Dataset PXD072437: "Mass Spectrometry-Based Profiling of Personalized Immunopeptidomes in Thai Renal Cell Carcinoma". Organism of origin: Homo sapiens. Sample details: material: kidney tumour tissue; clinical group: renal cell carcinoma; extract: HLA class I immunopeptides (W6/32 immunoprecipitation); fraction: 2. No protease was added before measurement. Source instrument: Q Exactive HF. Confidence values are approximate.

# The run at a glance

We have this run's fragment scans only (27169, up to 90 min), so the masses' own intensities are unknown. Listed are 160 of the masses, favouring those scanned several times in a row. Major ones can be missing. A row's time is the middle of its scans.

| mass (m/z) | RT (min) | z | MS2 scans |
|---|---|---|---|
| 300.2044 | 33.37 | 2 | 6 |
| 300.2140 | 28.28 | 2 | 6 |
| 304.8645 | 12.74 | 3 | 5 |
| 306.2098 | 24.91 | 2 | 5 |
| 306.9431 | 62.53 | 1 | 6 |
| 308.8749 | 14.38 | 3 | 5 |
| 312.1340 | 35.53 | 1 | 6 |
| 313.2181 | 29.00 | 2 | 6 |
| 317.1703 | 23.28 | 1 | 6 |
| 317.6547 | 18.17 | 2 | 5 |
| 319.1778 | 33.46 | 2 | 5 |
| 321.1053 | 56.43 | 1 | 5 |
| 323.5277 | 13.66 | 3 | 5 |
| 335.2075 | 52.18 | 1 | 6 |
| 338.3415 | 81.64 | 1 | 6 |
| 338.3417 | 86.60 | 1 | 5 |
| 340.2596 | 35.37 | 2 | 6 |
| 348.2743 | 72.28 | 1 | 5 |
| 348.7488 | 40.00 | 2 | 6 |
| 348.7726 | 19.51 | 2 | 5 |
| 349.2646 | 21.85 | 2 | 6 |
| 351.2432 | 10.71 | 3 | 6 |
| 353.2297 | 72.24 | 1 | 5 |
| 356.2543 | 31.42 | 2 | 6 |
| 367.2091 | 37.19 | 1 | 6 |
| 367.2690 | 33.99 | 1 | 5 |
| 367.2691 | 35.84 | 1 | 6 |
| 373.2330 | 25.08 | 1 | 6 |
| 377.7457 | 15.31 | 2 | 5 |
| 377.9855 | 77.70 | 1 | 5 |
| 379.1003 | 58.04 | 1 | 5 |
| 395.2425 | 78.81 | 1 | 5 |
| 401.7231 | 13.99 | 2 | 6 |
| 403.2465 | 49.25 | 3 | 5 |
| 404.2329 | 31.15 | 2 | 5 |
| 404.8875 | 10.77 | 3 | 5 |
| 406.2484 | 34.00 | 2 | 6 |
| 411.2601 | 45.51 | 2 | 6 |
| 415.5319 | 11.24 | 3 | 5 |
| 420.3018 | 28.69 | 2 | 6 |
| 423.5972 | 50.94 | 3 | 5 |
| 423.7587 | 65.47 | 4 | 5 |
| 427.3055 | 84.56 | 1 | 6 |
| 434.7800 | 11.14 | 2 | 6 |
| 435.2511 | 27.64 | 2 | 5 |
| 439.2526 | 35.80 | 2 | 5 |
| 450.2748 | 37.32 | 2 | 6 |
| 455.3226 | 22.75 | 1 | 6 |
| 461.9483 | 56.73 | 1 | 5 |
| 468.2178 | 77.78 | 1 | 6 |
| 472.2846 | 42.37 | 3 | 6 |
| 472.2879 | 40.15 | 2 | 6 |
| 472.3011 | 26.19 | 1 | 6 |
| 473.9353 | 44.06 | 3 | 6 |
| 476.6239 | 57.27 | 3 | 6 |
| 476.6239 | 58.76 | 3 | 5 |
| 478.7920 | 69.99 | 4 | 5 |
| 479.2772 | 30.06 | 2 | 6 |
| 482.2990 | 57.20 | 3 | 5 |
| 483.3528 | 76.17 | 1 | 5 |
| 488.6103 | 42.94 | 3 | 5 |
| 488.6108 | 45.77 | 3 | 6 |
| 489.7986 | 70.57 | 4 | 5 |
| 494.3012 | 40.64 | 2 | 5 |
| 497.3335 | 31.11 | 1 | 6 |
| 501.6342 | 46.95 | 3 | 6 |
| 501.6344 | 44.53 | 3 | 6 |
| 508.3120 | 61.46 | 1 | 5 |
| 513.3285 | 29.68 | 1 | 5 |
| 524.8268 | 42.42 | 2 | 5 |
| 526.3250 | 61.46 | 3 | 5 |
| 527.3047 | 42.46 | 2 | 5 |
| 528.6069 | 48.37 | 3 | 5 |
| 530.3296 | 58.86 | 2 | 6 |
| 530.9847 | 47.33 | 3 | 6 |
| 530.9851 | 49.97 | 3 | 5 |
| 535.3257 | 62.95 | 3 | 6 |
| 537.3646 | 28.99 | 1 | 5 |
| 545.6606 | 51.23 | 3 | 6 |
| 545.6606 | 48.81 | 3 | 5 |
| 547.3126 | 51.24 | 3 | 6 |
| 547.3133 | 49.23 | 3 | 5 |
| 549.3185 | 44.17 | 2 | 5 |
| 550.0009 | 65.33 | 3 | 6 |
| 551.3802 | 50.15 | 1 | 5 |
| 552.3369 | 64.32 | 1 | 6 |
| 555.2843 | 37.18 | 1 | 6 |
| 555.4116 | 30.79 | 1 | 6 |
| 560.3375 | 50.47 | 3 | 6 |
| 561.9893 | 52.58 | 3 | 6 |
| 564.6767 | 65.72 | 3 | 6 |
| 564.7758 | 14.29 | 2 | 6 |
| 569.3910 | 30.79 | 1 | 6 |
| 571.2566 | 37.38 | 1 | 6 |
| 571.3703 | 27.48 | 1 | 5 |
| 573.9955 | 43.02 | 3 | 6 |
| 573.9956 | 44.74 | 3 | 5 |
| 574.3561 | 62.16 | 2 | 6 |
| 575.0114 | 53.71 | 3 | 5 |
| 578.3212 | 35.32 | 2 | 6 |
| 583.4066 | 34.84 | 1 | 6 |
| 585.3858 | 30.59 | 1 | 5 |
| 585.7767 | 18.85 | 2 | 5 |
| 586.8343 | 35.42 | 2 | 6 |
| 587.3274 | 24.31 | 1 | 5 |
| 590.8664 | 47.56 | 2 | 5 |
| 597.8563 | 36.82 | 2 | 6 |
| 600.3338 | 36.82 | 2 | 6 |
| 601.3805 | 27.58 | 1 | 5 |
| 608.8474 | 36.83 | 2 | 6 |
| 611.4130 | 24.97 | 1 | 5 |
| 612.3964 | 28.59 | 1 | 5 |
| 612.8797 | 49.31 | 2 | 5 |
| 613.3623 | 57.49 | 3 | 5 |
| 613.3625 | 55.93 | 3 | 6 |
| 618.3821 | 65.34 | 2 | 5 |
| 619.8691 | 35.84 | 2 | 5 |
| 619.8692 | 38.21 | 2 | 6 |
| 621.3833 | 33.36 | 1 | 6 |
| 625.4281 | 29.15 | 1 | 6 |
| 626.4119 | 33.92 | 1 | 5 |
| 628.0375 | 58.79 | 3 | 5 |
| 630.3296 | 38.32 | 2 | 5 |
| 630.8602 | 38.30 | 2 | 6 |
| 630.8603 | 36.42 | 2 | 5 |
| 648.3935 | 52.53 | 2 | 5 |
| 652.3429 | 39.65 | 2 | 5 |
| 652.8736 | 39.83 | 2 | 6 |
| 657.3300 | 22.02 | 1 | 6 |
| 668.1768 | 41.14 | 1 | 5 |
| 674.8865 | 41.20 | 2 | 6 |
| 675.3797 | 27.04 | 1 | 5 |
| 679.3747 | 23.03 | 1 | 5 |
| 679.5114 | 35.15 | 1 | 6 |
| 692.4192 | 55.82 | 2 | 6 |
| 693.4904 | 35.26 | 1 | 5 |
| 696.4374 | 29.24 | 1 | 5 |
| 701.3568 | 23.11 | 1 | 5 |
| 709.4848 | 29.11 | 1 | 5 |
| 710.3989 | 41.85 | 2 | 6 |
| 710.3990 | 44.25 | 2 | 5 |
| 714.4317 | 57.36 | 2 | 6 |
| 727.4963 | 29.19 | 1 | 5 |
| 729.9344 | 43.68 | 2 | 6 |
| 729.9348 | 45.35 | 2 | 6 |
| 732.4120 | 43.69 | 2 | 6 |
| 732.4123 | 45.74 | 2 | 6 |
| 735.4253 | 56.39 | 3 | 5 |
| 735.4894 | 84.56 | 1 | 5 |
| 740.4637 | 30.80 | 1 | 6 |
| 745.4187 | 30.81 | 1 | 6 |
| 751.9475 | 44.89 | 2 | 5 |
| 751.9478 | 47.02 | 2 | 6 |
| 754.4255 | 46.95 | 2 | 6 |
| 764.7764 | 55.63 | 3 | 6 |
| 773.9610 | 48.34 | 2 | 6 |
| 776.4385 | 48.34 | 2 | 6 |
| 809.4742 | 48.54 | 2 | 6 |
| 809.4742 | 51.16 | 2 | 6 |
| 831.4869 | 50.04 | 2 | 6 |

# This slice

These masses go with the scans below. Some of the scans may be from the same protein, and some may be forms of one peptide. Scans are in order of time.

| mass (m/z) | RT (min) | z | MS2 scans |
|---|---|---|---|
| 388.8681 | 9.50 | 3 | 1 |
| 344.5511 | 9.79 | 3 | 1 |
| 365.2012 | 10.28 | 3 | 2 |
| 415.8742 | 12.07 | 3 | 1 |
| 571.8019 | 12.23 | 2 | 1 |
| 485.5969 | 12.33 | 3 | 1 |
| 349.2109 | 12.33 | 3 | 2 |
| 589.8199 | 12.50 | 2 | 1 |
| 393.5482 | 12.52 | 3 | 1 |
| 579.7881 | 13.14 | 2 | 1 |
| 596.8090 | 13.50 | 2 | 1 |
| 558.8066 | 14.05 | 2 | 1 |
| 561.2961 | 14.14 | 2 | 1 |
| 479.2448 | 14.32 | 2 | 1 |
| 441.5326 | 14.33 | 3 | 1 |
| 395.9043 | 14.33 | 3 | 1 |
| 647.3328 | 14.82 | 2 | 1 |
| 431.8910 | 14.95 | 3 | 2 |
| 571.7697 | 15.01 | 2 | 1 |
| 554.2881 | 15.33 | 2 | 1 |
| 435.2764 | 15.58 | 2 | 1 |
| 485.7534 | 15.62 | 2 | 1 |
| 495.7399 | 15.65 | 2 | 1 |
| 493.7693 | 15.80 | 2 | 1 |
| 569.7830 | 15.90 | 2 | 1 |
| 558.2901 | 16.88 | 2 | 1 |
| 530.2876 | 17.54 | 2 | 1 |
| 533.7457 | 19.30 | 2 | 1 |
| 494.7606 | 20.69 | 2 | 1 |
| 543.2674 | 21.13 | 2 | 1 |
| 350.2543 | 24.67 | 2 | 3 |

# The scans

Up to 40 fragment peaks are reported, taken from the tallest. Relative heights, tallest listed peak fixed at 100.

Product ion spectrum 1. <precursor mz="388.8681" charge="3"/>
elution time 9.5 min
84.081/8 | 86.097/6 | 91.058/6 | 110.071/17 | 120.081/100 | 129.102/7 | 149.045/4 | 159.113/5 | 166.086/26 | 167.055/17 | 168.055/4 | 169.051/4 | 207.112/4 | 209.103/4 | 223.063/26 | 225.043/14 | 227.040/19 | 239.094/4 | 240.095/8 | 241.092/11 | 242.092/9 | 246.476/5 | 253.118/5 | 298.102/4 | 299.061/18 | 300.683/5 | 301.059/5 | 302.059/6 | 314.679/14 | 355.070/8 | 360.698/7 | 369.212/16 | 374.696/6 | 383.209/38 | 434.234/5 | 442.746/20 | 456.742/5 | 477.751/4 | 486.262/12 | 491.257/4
Annotated peaks:
166.086 → y1 +F
253.118 → y2 +S
314.679 → b5^2
383.209 → b6^2 +H
456.742 → b7^2 +F
374.696 → b6-NH3^2
491.257 → b8-H2O^2
159.113 → a2
110.071 → immonium H
120.081 → immonium F
Best match: SVRREHFSF (98%)
From: Bromodomain adjacent to zinc finger domain protein 2A (BAZ2A, Q9UIF9)

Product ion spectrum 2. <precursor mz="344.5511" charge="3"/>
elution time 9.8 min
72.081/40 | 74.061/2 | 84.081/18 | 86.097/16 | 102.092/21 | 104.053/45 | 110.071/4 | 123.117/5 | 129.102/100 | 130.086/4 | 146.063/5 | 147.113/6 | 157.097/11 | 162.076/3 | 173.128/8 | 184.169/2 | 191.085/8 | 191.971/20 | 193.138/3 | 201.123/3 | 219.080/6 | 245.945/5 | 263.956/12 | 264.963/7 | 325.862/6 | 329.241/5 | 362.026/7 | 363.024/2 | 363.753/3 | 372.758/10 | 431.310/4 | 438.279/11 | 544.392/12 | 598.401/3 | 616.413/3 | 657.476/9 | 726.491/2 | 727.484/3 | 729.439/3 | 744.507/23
Annotated peaks:
147.113 → y1 +K
74.061 → y1^2
431.310 → y3 +RK
544.392 → y4 +I
657.476 → y5 +L
329.241 → y5^2
744.507 → y6 +S
372.758 → y6^2
438.279 → y7^2 +M
157.097 → b2 +GV
130.086 → y1-NH3
726.491 → y6-H2O
727.484 → y6-NH3
363.753 → y6-H2O^2
129.102 → a2
173.128 → int(SL-CO)
191.085 → int(MS-CO)
201.123 → int(SL)
219.080 → int(MS)
72.081 → immonium V
84.081 → immonium K-NH3
86.097 → immonium L/I
104.053 → immonium M
Best match: GVMSLIRKK (99%)
From: Chromodomain-helicase-DNA-binding protein 4 (CHD4, Q14839)

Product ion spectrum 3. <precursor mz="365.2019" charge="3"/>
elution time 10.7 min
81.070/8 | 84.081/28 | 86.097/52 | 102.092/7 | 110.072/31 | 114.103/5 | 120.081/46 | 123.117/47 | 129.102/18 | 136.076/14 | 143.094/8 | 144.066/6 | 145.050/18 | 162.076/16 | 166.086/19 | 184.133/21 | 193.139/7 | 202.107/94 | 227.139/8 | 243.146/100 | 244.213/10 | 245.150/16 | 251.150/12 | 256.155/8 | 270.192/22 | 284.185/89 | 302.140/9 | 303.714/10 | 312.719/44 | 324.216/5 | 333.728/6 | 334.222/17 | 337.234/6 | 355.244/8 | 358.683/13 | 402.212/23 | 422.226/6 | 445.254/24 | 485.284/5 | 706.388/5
Annotated peaks:
166.086 → y1 +F
706.388 → y6
422.226 → y7^2 +H
251.150 → b2 +LH
358.683 → b6^2
86.097 → immonium L/I
110.072 → immonium H
120.081 → immonium F
Best match: LHHDGRIVF (98%)
From: Plexin domain-containing protein 1 (PLXDC1, Q8IUK5)

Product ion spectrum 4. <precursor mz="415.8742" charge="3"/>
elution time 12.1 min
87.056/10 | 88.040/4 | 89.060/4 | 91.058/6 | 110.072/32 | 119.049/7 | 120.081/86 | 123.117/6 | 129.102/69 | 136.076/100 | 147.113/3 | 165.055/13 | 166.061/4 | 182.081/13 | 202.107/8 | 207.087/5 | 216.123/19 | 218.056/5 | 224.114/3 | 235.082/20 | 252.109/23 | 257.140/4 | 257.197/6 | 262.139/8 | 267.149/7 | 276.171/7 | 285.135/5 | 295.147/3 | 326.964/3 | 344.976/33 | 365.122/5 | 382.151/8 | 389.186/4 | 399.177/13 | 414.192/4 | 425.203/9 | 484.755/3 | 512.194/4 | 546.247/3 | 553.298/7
Annotated peaks:
182.081 → y1 +Y
425.203 → y3 +KD
553.298 → y4 +K
252.109 → b2 +NH
399.177 → b3 +F
546.247 → b4 +F
235.082 → b2-NH3
382.151 → b3-NH3
87.056 → a1
224.114 → a2
257.140 → int(HF-CO)
257.197 → int(KK)
276.171 → int(FK)
285.135 → int(HF)
88.040 → immonium D
110.072 → immonium H
120.081 → immonium F
136.076 → immonium Y
Best match: NHFFFKKDY (99%)
From: RNA polymerase-associated protein CTR9 homolog (CTR9, Q6PD62)

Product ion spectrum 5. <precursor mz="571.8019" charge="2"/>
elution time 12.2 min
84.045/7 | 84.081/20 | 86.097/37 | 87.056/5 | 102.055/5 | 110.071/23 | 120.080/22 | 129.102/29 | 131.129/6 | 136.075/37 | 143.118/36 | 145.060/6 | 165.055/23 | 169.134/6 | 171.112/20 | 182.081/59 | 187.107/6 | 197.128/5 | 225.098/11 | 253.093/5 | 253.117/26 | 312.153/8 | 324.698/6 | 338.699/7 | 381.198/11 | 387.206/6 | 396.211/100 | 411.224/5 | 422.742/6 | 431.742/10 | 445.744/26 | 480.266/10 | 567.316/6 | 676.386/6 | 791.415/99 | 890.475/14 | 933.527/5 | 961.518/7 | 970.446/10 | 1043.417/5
Annotated peaks:
182.081 → y1 +Y
253.117 → y2 +A
225.098 → b2 +SH
381.198 → b3 +R
480.266 → b4 +V
676.386 → b6 +PV
338.699 → b6^2
791.415 → b7 +D
396.211 → b7^2
890.475 → b8 +V
445.744 → b8^2
961.518 → b9 +A
387.206 → b7-H2O^2
933.527 → a9
143.118 → int(VA-CO)
169.134 → int(VP-CO)
171.112 → int(VA)
197.128 → int(VP)
312.153 → int(PVD)
411.224 → int(VPVD)
110.071 → immonium H
136.075 → immonium Y
Best match: SHRVPVDVAY (99%)
From: Plectin (PLEC, Q15149) (or a close relative)

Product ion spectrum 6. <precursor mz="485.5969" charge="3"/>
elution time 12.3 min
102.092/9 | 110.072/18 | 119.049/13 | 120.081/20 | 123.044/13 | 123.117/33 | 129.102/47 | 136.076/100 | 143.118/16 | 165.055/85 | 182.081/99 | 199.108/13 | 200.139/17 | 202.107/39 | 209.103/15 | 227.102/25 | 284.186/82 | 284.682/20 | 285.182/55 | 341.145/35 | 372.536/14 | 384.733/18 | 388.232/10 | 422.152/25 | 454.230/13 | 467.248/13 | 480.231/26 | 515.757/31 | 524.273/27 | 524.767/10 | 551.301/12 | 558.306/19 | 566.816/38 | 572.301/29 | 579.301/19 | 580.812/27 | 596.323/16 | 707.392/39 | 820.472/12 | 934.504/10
Annotated peaks:
182.081 → y1 +Y
209.103 → b2 +AH
480.231 → b4 +RD
579.301 → b5 +V
707.392 → b6 +K
467.248 → b8^2 +PE
524.273 → b9^2 +N
580.812 → b10^2 +L
515.757 → b9-NH3^2
572.301 → b10-NH3^2
551.301 → a5
341.145 → int(PEN)
454.230 → int(PENL)
110.072 → immonium H
136.076 → immonium Y
Best match: AHRDVKPENLLY (99%)
From: MAP kinase-activated protein kinase 2 (MAPKAPK2, P49137) (or a close relative)

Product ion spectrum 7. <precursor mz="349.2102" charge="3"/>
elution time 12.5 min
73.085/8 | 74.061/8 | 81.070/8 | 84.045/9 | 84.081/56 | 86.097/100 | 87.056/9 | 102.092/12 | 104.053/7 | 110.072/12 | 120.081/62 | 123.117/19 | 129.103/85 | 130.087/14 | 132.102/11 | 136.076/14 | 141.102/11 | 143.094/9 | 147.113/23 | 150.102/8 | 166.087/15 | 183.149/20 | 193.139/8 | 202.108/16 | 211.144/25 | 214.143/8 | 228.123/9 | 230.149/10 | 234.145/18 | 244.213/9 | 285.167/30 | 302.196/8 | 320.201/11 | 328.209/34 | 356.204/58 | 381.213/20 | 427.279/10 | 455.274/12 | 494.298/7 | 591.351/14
Annotated peaks:
147.113 → y1 +K
74.061 → y1^2
234.145 → y2 +S
381.213 → y3 +F
494.298 → y4 +L
591.351 → y5 +P
285.167 → b2 +RQ
356.204 → b3 +A
455.274 → b4 +V
129.103 → y1-H2O
130.087 → y1-NH3
328.209 → a3
427.279 → a4
183.149 → int(PL-CO)
211.144 → int(PL)
84.045 → immonium Q-NH3
84.081 → immonium K-NH3
86.097 → immonium L/I
120.081 → immonium F
Best match: RQAVPLFSK (99%)
From: Apoptosis inhibitor 5 (API5, Q9BZZ5)

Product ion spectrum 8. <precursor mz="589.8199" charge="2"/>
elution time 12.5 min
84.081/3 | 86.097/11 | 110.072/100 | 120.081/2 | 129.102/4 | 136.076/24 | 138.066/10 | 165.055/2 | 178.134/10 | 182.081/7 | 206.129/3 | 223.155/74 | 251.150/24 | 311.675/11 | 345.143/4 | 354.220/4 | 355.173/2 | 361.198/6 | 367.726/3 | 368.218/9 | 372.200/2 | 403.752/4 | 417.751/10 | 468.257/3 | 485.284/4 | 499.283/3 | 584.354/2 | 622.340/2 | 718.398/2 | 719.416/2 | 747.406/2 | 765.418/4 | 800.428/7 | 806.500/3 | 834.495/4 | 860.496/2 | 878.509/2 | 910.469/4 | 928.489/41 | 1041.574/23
Annotated peaks:
182.081 → y1 +Y
345.143 → y2 +Y
800.428 → y6
928.489 → y7 +Q
1041.574 → y8 +I
251.150 → b2 +HI
622.340 → b5 +QSR
311.675 → b5^2
368.218 → b6^2 +I
834.495 → b7 +V
417.751 → b7^2
499.283 → b8^2 +Y
361.198 → b3-H2O
718.398 → b6-NH3
223.155 → a2
806.500 → a7
372.200 → int(QSR)
485.284 → int(IQSR)
86.097 → immonium L/I
110.072 → immonium H
136.076 → immonium Y
Best match: HIQSRIVYY (99%)
From: 6-phosphofructo-2-kinase/fructose-2,6-bisphosphatase 3 (PFKFB3, Q16875) (or a close relative)

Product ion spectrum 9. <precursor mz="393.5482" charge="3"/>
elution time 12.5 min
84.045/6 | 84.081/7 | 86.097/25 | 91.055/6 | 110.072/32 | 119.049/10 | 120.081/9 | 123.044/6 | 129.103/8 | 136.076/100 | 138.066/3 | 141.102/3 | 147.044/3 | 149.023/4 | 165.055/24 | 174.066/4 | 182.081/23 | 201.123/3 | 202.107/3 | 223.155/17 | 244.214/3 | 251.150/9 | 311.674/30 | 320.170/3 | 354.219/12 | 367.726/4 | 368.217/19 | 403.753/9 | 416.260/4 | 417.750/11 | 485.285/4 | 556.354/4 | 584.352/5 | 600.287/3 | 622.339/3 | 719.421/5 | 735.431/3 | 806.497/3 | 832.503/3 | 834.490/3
Same neutral mass as scan 8, at another charge and at about the same time. The peaks in common include scan 8's b2, b5, b5^2, b6^2, b7, b7^2 and y1.
Annotated peaks:
182.081 → y1 +Y
251.150 → b2 +HI
622.339 → b5 +QSR
311.674 → b5^2
735.431 → b6 +I
368.217 → b6^2
834.490 → b7 +V
417.750 → b7^2
223.155 → a2
806.497 → a7
485.285 → int(IQSR)
84.045 → immonium Q-NH3
86.097 → immonium L/I
110.072 → immonium H
136.076 → immonium Y
Best match: HIQSRIVYY (98%)
From: 6-phosphofructo-2-kinase/fructose-2,6-bisphosphatase 3 (PFKFB3, Q16875) (or a close relative)

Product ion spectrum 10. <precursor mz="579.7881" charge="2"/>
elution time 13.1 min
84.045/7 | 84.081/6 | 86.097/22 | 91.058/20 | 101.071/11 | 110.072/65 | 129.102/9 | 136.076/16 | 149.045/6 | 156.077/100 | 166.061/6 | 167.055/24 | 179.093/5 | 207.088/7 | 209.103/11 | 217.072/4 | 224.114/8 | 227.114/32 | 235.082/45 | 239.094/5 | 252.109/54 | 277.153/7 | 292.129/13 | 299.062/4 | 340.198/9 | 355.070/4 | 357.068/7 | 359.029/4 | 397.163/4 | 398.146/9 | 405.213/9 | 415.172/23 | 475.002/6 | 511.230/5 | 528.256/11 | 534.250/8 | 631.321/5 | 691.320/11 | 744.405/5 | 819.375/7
Annotated peaks:
156.077 → y1 +H
227.114 → y2 +A
340.198 → y3 +I
631.321 → y5 +YQ
744.405 → y6 +L
252.109 → b2 +NH
415.172 → b3 +Y
528.256 → b4 +L
691.320 → b5 +Y
819.375 → b6 +Q
209.103 → y2-H2O
235.082 → b2-NH3
397.163 → b3-H2O
398.146 → b3-NH3
511.230 → b4-NH3
224.114 → a2
277.153 → int(YL)
292.129 → int(YQ)
405.213 → int(LYQ)
84.045 → immonium Q-NH3
86.097 → immonium L/I
101.071 → immonium Q
110.072 → immonium H
136.076 → immonium Y
Best match: NHYLYQIAH (99%)
From: Splicing factor 3B subunit 3 (SF3B3, Q15393)

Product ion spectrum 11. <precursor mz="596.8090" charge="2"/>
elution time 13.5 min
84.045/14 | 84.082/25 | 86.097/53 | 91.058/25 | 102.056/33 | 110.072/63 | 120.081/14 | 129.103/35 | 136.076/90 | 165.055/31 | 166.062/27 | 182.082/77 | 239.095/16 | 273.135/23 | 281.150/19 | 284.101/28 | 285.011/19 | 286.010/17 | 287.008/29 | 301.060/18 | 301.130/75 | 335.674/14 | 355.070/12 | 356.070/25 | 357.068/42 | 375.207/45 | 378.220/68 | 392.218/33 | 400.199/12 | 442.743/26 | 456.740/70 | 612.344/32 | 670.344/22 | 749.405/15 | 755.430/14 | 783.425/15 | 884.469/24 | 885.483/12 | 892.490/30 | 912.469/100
Annotated peaks:
182.082 → y1 +Y
281.150 → y2 +V
892.490 → y7
301.130 → b2 +YH
400.199 → b3 +V
670.344 → b5 +RN
335.674 → b5^2
783.425 → b6 +I
392.218 → b6^2
912.469 → b7 +E
456.740 → b7^2
273.135 → a2
755.430 → a6
84.045 → immonium E-H2O
86.097 → immonium L/I
102.056 → immonium E
110.072 → immonium H
136.076 → immonium Y
Best match: YHVRNIEVY (99%)
From: Lariat debranching enzyme (DBR1, Q9UK59)

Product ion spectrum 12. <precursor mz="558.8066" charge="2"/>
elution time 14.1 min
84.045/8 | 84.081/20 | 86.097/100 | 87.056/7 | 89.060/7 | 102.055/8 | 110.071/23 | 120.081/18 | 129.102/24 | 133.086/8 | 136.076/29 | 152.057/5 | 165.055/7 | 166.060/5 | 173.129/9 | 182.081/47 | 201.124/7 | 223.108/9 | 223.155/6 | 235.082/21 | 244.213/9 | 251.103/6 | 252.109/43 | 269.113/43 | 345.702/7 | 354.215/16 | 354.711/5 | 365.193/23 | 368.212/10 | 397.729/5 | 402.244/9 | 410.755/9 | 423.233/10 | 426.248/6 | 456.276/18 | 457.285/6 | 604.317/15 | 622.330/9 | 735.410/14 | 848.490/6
Annotated peaks:
182.081 → y1 +Y
269.113 → y2 +S
252.109 → b2 +NH
365.193 → b3 +L
622.330 → b5 +KE
735.410 → b6 +I
368.212 → b6^2
848.490 → b7 +I
251.103 → y2-H2O
235.082 → b2-NH3
604.317 → b5-H2O
87.056 → a1
173.129 → int(IS-CO)
201.124 → int(IS)
84.045 → immonium E-H2O
84.081 → immonium K-NH3
86.097 → immonium L/I
102.055 → immonium E
110.071 → immonium H
136.076 → immonium Y
Best match: NHLKEIISY (99%)
From: Actin-related protein 6 (ACTR6, Q9GZN1)

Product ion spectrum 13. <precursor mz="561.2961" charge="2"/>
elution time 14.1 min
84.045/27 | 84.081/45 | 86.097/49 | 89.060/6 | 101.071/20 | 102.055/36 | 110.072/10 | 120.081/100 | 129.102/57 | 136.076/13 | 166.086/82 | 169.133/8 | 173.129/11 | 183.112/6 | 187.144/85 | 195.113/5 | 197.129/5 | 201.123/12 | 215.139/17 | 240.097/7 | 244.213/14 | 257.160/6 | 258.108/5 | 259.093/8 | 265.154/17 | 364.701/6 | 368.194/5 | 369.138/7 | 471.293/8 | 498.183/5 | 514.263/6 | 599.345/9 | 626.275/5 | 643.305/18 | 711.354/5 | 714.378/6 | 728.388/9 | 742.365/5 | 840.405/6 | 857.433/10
Annotated peaks:
166.086 → y1 +F
265.154 → y2 +V
215.139 → b2 +TL
471.293 → b4 +KQ
599.345 → b5 +Q
728.388 → b6 +E
364.701 → b6^2
857.433 → b7 +E
197.129 → b2-H2O
840.405 → b7-NH3
187.144 → a2
240.097 → int(QE-H2O)
257.160 → int(KQ)
258.108 → int(QE)
259.093 → int(EE)
514.263 → int(KQQE)
84.045 → immonium E-H2O
84.081 → immonium K-NH3
86.097 → immonium L/I
101.071 → immonium Q
102.055 → immonium E
120.081 → immonium F
Best match: TLKQQEEVF (99%)
From: Arginine/serine-rich coiled-coil protein 2 (RSRC2, Q7L4I2)

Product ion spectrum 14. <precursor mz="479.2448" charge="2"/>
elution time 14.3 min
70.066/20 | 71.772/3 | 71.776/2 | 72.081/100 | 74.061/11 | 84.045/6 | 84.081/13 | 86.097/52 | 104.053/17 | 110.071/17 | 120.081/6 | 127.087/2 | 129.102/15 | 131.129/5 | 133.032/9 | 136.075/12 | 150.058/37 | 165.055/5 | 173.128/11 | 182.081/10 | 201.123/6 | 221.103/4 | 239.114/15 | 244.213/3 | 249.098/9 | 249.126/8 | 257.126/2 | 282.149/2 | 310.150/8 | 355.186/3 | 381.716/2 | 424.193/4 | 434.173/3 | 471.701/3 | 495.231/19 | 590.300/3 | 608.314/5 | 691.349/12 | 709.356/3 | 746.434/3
Annotated peaks:
150.058 → y1 +M
249.126 → y2 +V
239.114 → b2 +TH
310.150 → b3 +A
424.193 → b4 +N
495.231 → b5 +A
608.314 → b6 +L
709.356 → b7 +T
355.186 → b7^2
221.103 → b2-H2O
590.300 → b6-H2O
691.349 → b7-H2O
74.061 → a1
173.128 → int(TV-CO)
201.123 → int(TV)
257.126 → int(ANA)
72.081 → immonium V
86.097 → immonium L/I
104.053 → immonium M
110.071 → immonium H
Best match: THANALTVM (99%)
From: Band 3 anion transport protein (SLC4A1, P02730) (or a close relative)

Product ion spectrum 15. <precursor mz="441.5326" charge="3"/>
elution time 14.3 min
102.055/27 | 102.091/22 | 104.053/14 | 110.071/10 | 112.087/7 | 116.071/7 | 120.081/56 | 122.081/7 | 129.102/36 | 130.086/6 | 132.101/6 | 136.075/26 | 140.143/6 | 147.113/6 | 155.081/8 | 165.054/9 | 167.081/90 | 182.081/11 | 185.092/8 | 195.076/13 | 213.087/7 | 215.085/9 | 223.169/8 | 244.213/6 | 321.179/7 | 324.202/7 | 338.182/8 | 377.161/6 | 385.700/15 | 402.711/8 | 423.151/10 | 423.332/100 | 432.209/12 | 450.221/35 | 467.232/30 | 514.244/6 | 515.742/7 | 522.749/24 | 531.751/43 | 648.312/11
Annotated peaks:
182.081 → y1 +Y
338.182 → y2 +R
648.312 → y4 +FY
402.711 → y5^2 +R
467.232 → y6^2 +E
531.751 → y7^2 +E
522.749 → y7-H2O^2
102.055 → a1
104.053 → immonium M
112.087 → immonium R-NH3
120.081 → immonium F
136.075 → immonium Y
Best match: EMEERFYRY (99%)
From: Chromodomain-helicase-DNA-binding protein 4 (CHD4, Q14839)

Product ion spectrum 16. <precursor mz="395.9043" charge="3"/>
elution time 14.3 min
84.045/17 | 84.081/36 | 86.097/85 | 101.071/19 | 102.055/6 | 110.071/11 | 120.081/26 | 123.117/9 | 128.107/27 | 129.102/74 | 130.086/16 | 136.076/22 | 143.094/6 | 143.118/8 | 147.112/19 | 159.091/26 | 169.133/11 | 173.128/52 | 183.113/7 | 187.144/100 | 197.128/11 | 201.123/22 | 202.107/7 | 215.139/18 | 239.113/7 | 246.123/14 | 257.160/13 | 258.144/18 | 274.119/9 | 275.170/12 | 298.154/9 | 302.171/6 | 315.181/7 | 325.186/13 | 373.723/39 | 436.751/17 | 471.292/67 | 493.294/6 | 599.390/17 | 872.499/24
Annotated peaks:
147.112 → y1 +K
275.170 → y2 +Q
471.292 → y4 +PV
599.390 → y5 +K
872.499 → y7 +SW
436.751 → y7^2
493.294 → y8^2 +L
201.123 → b2 +VT
129.102 → y1-H2O
130.086 → y1-NH3
257.160 → y2-H2O
258.144 → y2-NH3
183.113 → b2-H2O
173.128 → a2
169.133 → int(PV-CO)
187.144 → int(TL-CO)
197.128 → int(PV)
215.139 → int(TL)
246.123 → int(SW-CO)
274.119 → int(SW)
302.171 → int(TLS)
315.181 → int(WK)
325.186 → int(PVQ)
84.045 → immonium Q-NH3
84.081 → immonium K-NH3
86.097 → immonium L/I
101.071 → immonium Q
159.091 → immonium W
Best match: VTLSWKPVQK (99%)
From: Apoptosis inhibitor 5 (API5, Q9BZZ5)

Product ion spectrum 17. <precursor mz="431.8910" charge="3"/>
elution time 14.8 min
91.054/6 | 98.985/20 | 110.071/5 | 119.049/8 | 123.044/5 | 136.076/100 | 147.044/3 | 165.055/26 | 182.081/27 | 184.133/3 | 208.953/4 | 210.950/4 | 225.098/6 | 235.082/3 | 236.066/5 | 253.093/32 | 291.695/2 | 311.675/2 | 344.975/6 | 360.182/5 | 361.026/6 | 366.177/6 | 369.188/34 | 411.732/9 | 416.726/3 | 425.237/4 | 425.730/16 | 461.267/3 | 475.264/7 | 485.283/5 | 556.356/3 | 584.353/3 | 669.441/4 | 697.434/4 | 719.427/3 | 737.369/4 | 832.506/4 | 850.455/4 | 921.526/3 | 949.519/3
Compared with scan 8, the neutral mass is about 115.03 Da heavier. Recurring here: that scan's y1. Shifted by that mass, divided by the ion's charge: that scan's b2 to 366.177 (b3 here), b5 to 737.369 (b6 here), b5^2 to 369.188 (b6^2 here), b6^2 to 425.730 (b7^2 here), b7 to 949.519 (b8 here).
Annotated peaks:
182.081 → y1 +Y
253.093 → b2 +DH
366.177 → b3 +I
737.369 → b6 +QSR
369.188 → b6^2
850.455 → b7 +I
425.730 → b7^2
949.519 → b8 +V
475.264 → b8^2
235.082 → b2-H2O
360.182 → b6-H2O^2
416.726 → b7-H2O^2
225.098 → a2
921.526 → a8
485.283 → int(IQSR)
110.071 → immonium H
136.076 → immonium Y
Best match: DHIQSRIVYY (99%)
From: 6-phosphofructo-2-kinase/fructose-2,6-bisphosphatase 3 (PFKFB3, Q16875) (or a close relative)

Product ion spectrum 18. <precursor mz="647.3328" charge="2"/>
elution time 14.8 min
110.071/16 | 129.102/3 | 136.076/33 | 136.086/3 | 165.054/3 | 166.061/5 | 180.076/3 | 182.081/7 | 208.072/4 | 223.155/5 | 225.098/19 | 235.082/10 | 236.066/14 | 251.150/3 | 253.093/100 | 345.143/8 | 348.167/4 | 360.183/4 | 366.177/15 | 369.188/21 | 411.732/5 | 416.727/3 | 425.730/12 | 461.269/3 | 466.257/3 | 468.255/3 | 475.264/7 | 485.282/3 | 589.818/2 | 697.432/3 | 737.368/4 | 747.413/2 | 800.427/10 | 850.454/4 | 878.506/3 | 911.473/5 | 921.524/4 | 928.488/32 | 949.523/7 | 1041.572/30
Same neutral mass as scan 17, at another charge and at about the same time. Shared peaks include scan 17's b3, b6, b6^2, b7, b7^2, b8, b8^2 and y1.
Annotated peaks:
182.081 → y1 +Y
345.143 → y2 +Y
800.427 → y6
928.488 → y7 +Q
1041.572 → y8 +I
589.818 → y9^2 +H
253.093 → b2 +DH
366.177 → b3 +I
737.368 → b6 +QSR
369.188 → b6^2
850.454 → b7 +I
425.730 → b7^2
949.523 → b8 +V
475.264 → b8^2
235.082 → b2-H2O
348.167 → b3-H2O
360.183 → b6-H2O^2
416.727 → b7-H2O^2
466.257 → b8-H2O^2
225.098 → a2
921.524 → a8
223.155 → int(HI-CO)
251.150 → int(HI)
485.282 → int(IQSR)
110.071 → immonium H
136.076 → immonium Y
Best match: DHIQSRIVYY (99%)
From: 6-phosphofructo-2-kinase/fructose-2,6-bisphosphatase 3 (PFKFB3, Q16875) (or a close relative)

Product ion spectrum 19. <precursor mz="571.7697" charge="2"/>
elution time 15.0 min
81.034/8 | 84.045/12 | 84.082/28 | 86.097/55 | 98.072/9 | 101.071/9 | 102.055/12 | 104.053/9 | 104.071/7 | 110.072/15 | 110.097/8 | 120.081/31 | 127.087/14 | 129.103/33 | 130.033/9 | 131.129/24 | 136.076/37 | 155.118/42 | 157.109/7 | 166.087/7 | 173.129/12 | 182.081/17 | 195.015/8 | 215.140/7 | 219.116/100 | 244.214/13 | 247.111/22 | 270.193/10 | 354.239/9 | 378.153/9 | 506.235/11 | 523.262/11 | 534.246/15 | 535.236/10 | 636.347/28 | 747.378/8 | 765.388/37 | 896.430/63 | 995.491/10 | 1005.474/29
Annotated peaks:
182.081 → y1 +Y
523.262 → y4 +RNA
636.347 → y5 +I
765.388 → y6 +E
896.430 → y7 +M
995.491 → y8 +V
247.111 → b2 +M[Oxidation]V
378.153 → b3 +M
506.235 → y4-NH3
747.378 → y6-H2O
219.116 → a2
270.193 → int(IR)
84.045 → immonium E-H2O
86.097 → immonium L/I
102.055 → immonium E
104.053 → immonium M
136.076 → immonium Y
Best match: M[Oxidation]VMEIRNAY (99%)
From: Proteasome activator complex subunit 1 (PSME1, Q06323)

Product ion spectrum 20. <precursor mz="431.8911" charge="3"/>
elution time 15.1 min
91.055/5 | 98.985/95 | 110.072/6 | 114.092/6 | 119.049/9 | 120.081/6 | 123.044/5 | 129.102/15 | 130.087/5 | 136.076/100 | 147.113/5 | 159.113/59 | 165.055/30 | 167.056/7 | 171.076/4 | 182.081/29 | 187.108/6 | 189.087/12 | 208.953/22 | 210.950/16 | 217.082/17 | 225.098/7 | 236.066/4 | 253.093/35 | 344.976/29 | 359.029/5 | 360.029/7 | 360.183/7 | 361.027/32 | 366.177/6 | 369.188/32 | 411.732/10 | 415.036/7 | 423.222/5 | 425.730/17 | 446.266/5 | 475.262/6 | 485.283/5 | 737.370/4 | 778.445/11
Same precursor as scan 17 and at about the same time. Recurring here: scan 17's b2, b3, b6, b6^2, b7^2, b8^2 and y1.
Annotated peaks:
182.081 → y1 +Y
253.093 → b2 +DH
366.177 → b3 +I
737.370 → b6 +QSR
369.188 → b6^2
425.730 → b7^2 +I
475.262 → b8^2 +V
360.183 → b6-H2O^2
225.098 → a2
485.283 → int(IQSR)
110.072 → immonium H
136.076 → immonium Y
Best match: DHIQSRIVYY (99%)
From: 6-phosphofructo-2-kinase/fructose-2,6-bisphosphatase 3 (PFKFB3, Q16875) (or a close relative)

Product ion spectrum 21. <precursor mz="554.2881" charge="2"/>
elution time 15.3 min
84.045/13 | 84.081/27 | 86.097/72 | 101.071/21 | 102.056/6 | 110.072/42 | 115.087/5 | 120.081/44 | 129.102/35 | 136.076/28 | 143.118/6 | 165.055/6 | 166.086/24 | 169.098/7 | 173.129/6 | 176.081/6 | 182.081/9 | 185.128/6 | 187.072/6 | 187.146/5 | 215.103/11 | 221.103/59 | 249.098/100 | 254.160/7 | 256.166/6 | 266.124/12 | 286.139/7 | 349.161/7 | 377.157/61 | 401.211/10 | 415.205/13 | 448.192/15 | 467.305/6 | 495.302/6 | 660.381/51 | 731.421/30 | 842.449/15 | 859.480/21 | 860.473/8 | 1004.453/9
Annotated peaks:
166.086 → y1 +F
660.381 → y5
731.421 → y6 +A
859.480 → y7 +Q
249.098 → b2 +[Gln->pyro-Glu]-QH
377.157 → b3 +Q
448.192 → b4 +A
415.205 → b7^2 +PRQ
842.449 → y7-NH3
84.045 → a1
221.103 → a2
349.161 → a3
169.098 → int(AP)
254.160 → int(PR)
266.124 → int(HQ)
495.302 → int(PRQL)
86.097 → immonium L/I
101.071 → immonium Q
110.072 → immonium H
120.081 → immonium F
Best match: [Gln->pyro-Glu]-QHQAPRQLF (99%)
From: pre-mRNA 3' end processing protein WDR33 (WDR33, Q9C0J8)

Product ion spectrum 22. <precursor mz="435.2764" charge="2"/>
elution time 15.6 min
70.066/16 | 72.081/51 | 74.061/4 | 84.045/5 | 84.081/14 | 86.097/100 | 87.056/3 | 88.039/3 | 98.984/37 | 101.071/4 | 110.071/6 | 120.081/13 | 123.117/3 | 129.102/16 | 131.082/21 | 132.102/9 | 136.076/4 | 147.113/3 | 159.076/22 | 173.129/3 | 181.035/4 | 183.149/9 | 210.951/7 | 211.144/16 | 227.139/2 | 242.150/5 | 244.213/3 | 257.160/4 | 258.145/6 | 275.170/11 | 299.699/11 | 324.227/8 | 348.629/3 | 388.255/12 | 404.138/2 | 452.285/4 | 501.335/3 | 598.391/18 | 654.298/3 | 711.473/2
Annotated peaks:
147.113 → y1 +K
275.170 → y2 +Q
388.255 → y3 +I
501.335 → y4 +I
598.391 → y5 +P
299.699 → y5^2
711.473 → y6 +L
159.076 → b2 +SA
129.102 → y1-H2O
257.160 → y2-H2O
258.145 → y2-NH3
131.082 → a2
183.149 → int(LP-CO)
211.144 → int(LP)
242.150 → int(IQ)
324.227 → int(LPI)
452.285 → int(PIIQ)
70.066 → immonium P
84.045 → immonium Q-NH3
84.081 → immonium K-NH3
86.097 → immonium L/I
101.071 → immonium Q
Best match: SALPIIQK (99%)
From: Perilipin-2 (PLIN2, Q99541)

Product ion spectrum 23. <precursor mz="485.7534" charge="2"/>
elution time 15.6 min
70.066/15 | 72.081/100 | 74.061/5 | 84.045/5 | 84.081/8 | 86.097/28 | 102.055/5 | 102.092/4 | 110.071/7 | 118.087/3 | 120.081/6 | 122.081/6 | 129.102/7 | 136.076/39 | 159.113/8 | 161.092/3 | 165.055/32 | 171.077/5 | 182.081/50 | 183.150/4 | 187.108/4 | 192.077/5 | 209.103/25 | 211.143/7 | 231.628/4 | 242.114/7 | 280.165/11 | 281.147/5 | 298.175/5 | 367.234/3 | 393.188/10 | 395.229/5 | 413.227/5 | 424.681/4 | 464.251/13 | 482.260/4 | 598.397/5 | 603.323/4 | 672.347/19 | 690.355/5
Annotated peaks:
182.081 → y1 +Y
281.147 → y2 +V
209.103 → b2 +AH
393.188 → b4 +PS
603.323 → b6 +PL
690.355 → b7 +S
672.347 → b7-H2O
159.113 → int(SV-CO)
183.150 → int(PL-CO)
187.108 → int(SV)
211.143 → int(PL)
280.165 → int(SPL-H2O)
298.175 → int(SPL)
395.229 → int(PSPL)
482.260 → int(PSPLS)
70.066 → immonium P
72.081 → immonium V
86.097 → immonium L/I
110.071 → immonium H
136.076 → immonium Y
Best match: AHPSPLSVY (99%)
From: Uracil-DNA glycosylase (UNG, P13051)

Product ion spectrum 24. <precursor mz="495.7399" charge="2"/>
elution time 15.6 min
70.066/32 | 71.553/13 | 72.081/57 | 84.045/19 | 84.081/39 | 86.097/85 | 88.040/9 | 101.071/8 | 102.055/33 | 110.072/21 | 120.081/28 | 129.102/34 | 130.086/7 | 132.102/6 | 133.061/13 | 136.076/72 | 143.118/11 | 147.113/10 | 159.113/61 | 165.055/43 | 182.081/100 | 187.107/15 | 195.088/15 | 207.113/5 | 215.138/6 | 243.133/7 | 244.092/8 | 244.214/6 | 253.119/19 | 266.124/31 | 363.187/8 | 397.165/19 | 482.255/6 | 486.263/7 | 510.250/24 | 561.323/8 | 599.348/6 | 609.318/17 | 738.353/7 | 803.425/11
Annotated peaks:
182.081 → y1 +Y
253.119 → y2 +A
195.088 → b2 +GH
266.124 → b3 +A
397.165 → b4 +M
510.250 → b5 +I
609.318 → b6 +V
482.255 → a5
72.081 → immonium V
84.045 → immonium E-H2O
86.097 → immonium L/I
102.055 → immonium E
110.072 → immonium H
136.076 → immonium Y
Best match: GHAMIVEAY (99%)
From: Trifunctional enzyme subunit beta, mitochondrial (HADHB, P55084)

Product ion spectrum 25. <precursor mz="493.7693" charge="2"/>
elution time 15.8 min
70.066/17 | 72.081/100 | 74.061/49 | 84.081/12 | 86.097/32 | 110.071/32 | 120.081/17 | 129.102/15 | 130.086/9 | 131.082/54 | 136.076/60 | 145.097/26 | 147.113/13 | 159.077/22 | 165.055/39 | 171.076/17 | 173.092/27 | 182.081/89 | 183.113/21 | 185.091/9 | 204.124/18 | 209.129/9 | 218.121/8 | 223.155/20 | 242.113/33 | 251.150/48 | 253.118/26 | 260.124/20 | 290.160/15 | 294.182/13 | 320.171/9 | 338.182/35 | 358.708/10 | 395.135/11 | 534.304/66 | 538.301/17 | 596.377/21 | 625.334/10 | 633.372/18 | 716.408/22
Annotated peaks:
182.081 → y1 +Y
253.118 → y2 +A
251.150 → b2 +HL
338.182 → b3 +S
218.121 → b4^2 +P
534.304 → b5 +V
633.372 → b6 +V
320.171 → b3-H2O
716.408 → b7-H2O
358.708 → b7-H2O^2
223.155 → a2
145.097 → int(TA-CO)
173.092 → int(TA)
185.091 → int(SP)
70.066 → immonium P
72.081 → immonium V
74.061 → immonium T
86.097 → immonium L/I
110.071 → immonium H
136.076 → immonium Y
Best match: HLSPVVTAY (99%)
From: Alanine--glyoxylate aminotransferase 2, mitochondrial (AGXT2, Q9BYV1)

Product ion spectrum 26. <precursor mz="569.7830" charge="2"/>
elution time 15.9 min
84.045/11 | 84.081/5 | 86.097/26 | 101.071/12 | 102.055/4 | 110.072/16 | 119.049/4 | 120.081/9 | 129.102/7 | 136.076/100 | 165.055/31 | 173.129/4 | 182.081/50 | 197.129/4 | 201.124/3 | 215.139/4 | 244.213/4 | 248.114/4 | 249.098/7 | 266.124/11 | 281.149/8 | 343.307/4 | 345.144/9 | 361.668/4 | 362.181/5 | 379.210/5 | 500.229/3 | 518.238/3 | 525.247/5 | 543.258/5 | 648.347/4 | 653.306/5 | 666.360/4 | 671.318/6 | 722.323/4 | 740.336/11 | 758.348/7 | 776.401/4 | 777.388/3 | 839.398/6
Annotated peaks:
182.081 → y1 +Y
345.144 → y2 +Y
266.124 → b2 +QH
379.210 → b3 +L
666.360 → b6 +SSL
248.114 → b2-H2O
249.098 → b2-NH3
362.181 → b3-NH3
648.347 → b6-H2O
776.401 → b7-H2O
777.388 → b7-NH3
101.071 → a1
173.129 → int(LS-CO)
201.124 → int(LS)
84.045 → immonium Q-NH3
86.097 → immonium L/I
110.072 → immonium H
136.076 → immonium Y
Best match: QHLSSLQYY (90%)
From: DCC-interacting protein 13-beta (APPL2, Q8NEU8)

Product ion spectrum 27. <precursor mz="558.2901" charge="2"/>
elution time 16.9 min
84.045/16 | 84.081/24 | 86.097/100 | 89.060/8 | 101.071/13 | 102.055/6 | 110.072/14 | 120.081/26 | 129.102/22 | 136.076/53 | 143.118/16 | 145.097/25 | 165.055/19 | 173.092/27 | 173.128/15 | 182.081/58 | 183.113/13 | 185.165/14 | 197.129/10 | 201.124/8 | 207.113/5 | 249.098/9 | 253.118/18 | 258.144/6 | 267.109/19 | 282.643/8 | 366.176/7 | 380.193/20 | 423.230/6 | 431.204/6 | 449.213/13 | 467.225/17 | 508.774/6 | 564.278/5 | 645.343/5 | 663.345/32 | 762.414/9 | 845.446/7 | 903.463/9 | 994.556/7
Compared with scan 25, this peptide measures about 129.04 Da heavier. Recurring here: that scan's y1 and y2. Shifted by that mass, divided by the ion's charge: that scan's b2 to 380.193 (b3 here), b3 to 467.225 (b4 here), b4^2 to 282.643 (b5^2 here), b5 to 663.345 (b6 here), b6 to 762.414 (b7 here).
Annotated peaks:
182.081 → y1 +Y
253.118 → y2 +A
267.109 → b2 +EH
380.193 → b3 +L
467.225 → b4 +S
564.278 → b5 +P
282.643 → b5^2
663.345 → b6 +V
762.414 → b7 +V
249.098 → b2-H2O
449.213 → b4-H2O
845.446 → b8-H2O
423.230 → b8-H2O^2
102.055 → a1
145.097 → int(TA-CO)
173.092 → int(TA)
173.128 → int(LS-CO)
183.113 → int(LS-H2O)
197.129 → int(PV)
201.124 → int(LS)
84.045 → immonium E-H2O
86.097 → immonium L/I
110.072 → immonium H
136.076 → immonium Y
Best match: EHLSPVVTAY (99%)
From: Alanine--glyoxylate aminotransferase 2, mitochondrial (AGXT2, Q9BYV1)

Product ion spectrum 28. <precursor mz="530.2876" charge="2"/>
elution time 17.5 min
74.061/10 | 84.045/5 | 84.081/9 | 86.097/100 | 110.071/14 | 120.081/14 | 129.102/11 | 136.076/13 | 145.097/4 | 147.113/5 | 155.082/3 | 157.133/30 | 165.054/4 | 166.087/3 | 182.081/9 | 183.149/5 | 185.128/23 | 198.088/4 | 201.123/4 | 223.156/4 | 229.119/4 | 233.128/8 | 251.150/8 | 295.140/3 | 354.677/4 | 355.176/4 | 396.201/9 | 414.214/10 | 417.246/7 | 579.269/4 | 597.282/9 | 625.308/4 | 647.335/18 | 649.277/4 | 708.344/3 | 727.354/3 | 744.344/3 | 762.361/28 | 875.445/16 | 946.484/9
Annotated peaks:
417.246 → y3 +ERL
647.335 → y5 +TE
762.361 → y6 +D
875.445 → y7 +I
946.484 → y8 +A
185.128 → b2 +LA
744.344 → y6-H2O
157.133 → a2
201.123 → int(ID-CO)
229.119 → int(ID)
74.061 → immonium T
84.045 → immonium E-H2O
86.097 → immonium L/I
Best match: LAIDTEERL (99%)
From: Eukaryotic translation initiation factor 4 gamma 1 (EIF4G1, Q04637)

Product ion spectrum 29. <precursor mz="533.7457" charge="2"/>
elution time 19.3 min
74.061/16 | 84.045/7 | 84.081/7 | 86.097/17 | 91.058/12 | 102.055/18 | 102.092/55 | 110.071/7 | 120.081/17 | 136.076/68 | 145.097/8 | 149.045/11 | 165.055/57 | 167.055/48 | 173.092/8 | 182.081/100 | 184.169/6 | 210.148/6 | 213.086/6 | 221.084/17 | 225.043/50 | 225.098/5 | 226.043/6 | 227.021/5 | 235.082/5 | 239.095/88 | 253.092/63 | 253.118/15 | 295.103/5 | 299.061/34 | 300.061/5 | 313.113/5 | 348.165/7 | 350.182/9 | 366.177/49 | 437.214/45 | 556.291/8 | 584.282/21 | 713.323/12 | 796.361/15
Annotated peaks:
182.081 → y1 +Y
253.118 → y2 +A
253.092 → b2 +DH
366.177 → b3 +I
437.214 → b4 +A
584.282 → b5 +F
713.323 → b6 +E
235.082 → b2-H2O
348.165 → b3-H2O
796.361 → b7-H2O
225.098 → a2
556.291 → a5
145.097 → int(TA-CO)
173.092 → int(TA)
74.061 → immonium T
84.045 → immonium E-H2O
86.097 → immonium L/I
102.055 → immonium E
110.071 → immonium H
120.081 → immonium F
136.076 → immonium Y
Best match: DHIAFETAY (99%)
From: Zinc finger SWIM domain-containing protein 6 (ZSWIM6, Q9HCJ5)

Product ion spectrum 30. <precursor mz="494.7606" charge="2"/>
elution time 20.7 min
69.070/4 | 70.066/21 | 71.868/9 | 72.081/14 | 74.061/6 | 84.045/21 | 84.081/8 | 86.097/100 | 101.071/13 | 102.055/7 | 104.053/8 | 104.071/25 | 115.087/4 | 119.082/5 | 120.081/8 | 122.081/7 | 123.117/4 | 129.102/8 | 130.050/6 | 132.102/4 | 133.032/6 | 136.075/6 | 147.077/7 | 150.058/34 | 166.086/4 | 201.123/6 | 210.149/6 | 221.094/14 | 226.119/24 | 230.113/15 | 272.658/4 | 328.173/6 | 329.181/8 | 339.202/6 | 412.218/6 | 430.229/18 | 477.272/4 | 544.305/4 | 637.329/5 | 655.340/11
Annotated peaks:
150.058 → y1 +M
221.094 → y2 +A
230.113 → b2 +TQ
329.181 → b3 +V
430.229 → b4 +T
655.340 → b6 +PQ
412.218 → b4-H2O
637.329 → b6-H2O
74.061 → a1
201.123 → int(VT)
226.119 → int(PQ)
339.202 → int(PQI)
70.066 → immonium P
72.081 → immonium V
84.045 → immonium Q-NH3
86.097 → immonium L/I
101.071 → immonium Q
104.053 → immonium M
Best match: TQVTPQIAM (99%)
From: Arginine/serine-rich coiled-coil protein 2 (RSRC2, Q7L4I2)

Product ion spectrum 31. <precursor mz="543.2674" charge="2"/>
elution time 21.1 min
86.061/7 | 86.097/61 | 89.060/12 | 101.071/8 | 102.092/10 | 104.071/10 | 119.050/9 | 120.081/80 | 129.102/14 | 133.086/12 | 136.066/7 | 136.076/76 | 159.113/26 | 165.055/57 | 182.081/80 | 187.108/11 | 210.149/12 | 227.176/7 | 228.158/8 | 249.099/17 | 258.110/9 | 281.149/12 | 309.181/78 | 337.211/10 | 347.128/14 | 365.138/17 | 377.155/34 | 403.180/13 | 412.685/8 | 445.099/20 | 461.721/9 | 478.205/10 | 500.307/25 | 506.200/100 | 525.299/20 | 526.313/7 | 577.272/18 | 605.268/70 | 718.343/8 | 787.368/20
Annotated peaks:
182.081 → y1 +Y
281.149 → y2 +V
249.099 → b2 +[Gln->pyro-Glu]-QH
377.155 → b3 +Q
506.200 → b4 +E
605.268 → b5 +V
787.368 → b7-H2O
478.205 → a4
577.272 → a5
159.113 → int(SV-CO)
187.108 → int(SV)
258.110 → int(QE)
86.097 → immonium L/I
101.071 → immonium Q
136.076 → immonium Y
Best match: [Gln->pyro-Glu]-QHQEVISVY (99%)
From: Ankycorbin (RAI14, Q9P0K7)

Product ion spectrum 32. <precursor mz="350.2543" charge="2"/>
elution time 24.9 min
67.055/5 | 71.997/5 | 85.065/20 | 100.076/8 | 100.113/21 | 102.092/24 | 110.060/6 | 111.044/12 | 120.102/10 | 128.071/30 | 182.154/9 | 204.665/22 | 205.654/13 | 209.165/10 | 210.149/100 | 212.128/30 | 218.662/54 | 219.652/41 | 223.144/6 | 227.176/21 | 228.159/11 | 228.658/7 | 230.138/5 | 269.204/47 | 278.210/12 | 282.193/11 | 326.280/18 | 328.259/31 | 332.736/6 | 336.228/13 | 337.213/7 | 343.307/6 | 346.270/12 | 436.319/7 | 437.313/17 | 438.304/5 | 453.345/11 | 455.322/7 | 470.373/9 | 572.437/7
Annotated peaks: none made
Best match: none found

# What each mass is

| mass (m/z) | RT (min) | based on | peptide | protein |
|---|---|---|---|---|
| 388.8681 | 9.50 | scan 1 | SVRREHFSF | BAZ2A |
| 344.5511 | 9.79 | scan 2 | GVMSLIRKK | CHD4 |
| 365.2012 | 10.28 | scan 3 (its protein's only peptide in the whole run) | LHHDGRIVF | PLXDC1 (rests on one peptide) |
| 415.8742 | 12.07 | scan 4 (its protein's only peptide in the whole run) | NHFFFKKDY | CTR9 (rests on one peptide) |
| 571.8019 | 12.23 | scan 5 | SHRVPVDVAY | PLEC (or a close relative) |
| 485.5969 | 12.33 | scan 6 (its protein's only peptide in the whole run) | AHRDVKPENLLY | MAPKAPK2 (or a close relative) (rests on one peptide) |
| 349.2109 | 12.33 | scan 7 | RQAVPLFSK | API5 |
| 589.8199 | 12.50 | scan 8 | HIQSRIVYY | PFKFB3 (or a close relative) |
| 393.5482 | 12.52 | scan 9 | HIQSRIVYY | PFKFB3 (or a close relative) |
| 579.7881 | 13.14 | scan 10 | NHYLYQIAH | SF3B3 |
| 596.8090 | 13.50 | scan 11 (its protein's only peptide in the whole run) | YHVRNIEVY | DBR1 (rests on one peptide) |
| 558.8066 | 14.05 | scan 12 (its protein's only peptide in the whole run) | NHLKEIISY | ACTR6 (rests on one peptide) |
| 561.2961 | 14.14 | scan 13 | TLKQQEEVF | RSRC2 |
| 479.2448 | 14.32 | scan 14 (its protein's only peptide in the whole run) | THANALTVM | SLC4A1 (or a close relative) (rests on one peptide) |
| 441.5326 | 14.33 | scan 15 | EMEERFYRY | CHD4 |
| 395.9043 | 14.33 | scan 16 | VTLSWKPVQK | API5 |
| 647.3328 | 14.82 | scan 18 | DHIQSRIVYY | PFKFB3 (or a close relative) |
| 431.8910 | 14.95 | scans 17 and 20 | DHIQSRIVYY | PFKFB3 (or a close relative) |
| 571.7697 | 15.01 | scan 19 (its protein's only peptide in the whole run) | M[Oxidation]VMEIRNAY | PSME1 (rests on one peptide) |
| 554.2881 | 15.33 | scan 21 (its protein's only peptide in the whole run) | [Gln->pyro-Glu]-QHQAPRQLF | WDR33 (rests on one peptide) |
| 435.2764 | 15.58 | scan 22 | SALPIIQK | PLIN2 |
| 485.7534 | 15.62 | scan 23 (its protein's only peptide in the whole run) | AHPSPLSVY | UNG (rests on one peptide) |
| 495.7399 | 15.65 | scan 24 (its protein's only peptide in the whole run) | GHAMIVEAY | HADHB (rests on one peptide) |
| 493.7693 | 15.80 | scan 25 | HLSPVVTAY | AGXT2 |
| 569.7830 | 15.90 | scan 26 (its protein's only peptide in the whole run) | QHLSSLQYY | APPL2 (rests on one peptide) |
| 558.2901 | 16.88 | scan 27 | EHLSPVVTAY | AGXT2 |
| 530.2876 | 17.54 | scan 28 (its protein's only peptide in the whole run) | LAIDTEERL | EIF4G1 (rests on one peptide) |
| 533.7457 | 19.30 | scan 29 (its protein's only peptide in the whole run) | DHIAFETAY | ZSWIM6 (rests on one peptide) |
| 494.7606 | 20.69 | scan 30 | TQVTPQIAM | RSRC2 |
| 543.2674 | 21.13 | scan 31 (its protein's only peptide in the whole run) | [Gln->pyro-Glu]-QHQEVISVY | RAI14 (rests on one peptide) |
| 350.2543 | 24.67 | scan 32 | unassigned | - |

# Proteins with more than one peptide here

- Scans 2 and 15: 2 peptides of Chromodomain-helicase-DNA-binding protein 4 (CHD4, Q14839). These scans cover residues 607-615 and 1497-1505 of its 1912 residues.
- Scans 7 and 16: 2 peptides of Apoptosis inhibitor 5 (API5, Q9BZZ5). These scans cover residues 243-251 and 439-448 of its 524 residues.
- Scans 8, 9, 17, 18 and 20: 2 peptides of 6-phosphofructo-2-kinase/fructose-2,6-bisphosphatase 3 (PFKFB3, Q16875). These scans cover residues 229-238 of its 520 residues. Each could also come from a close relative.
- Scans 13 and 30: 2 peptides of Arginine/serine-rich coiled-coil protein 2 (RSRC2, Q7L4I2). These scans cover residues 287-295 and 392-400 of its 434 residues.
- Scans 25 and 27: 2 peptides of Alanine--glyoxylate aminotransferase 2, mitochondrial (AGXT2, Q9BYV1). These scans cover residues 72-81 of its 514 residues.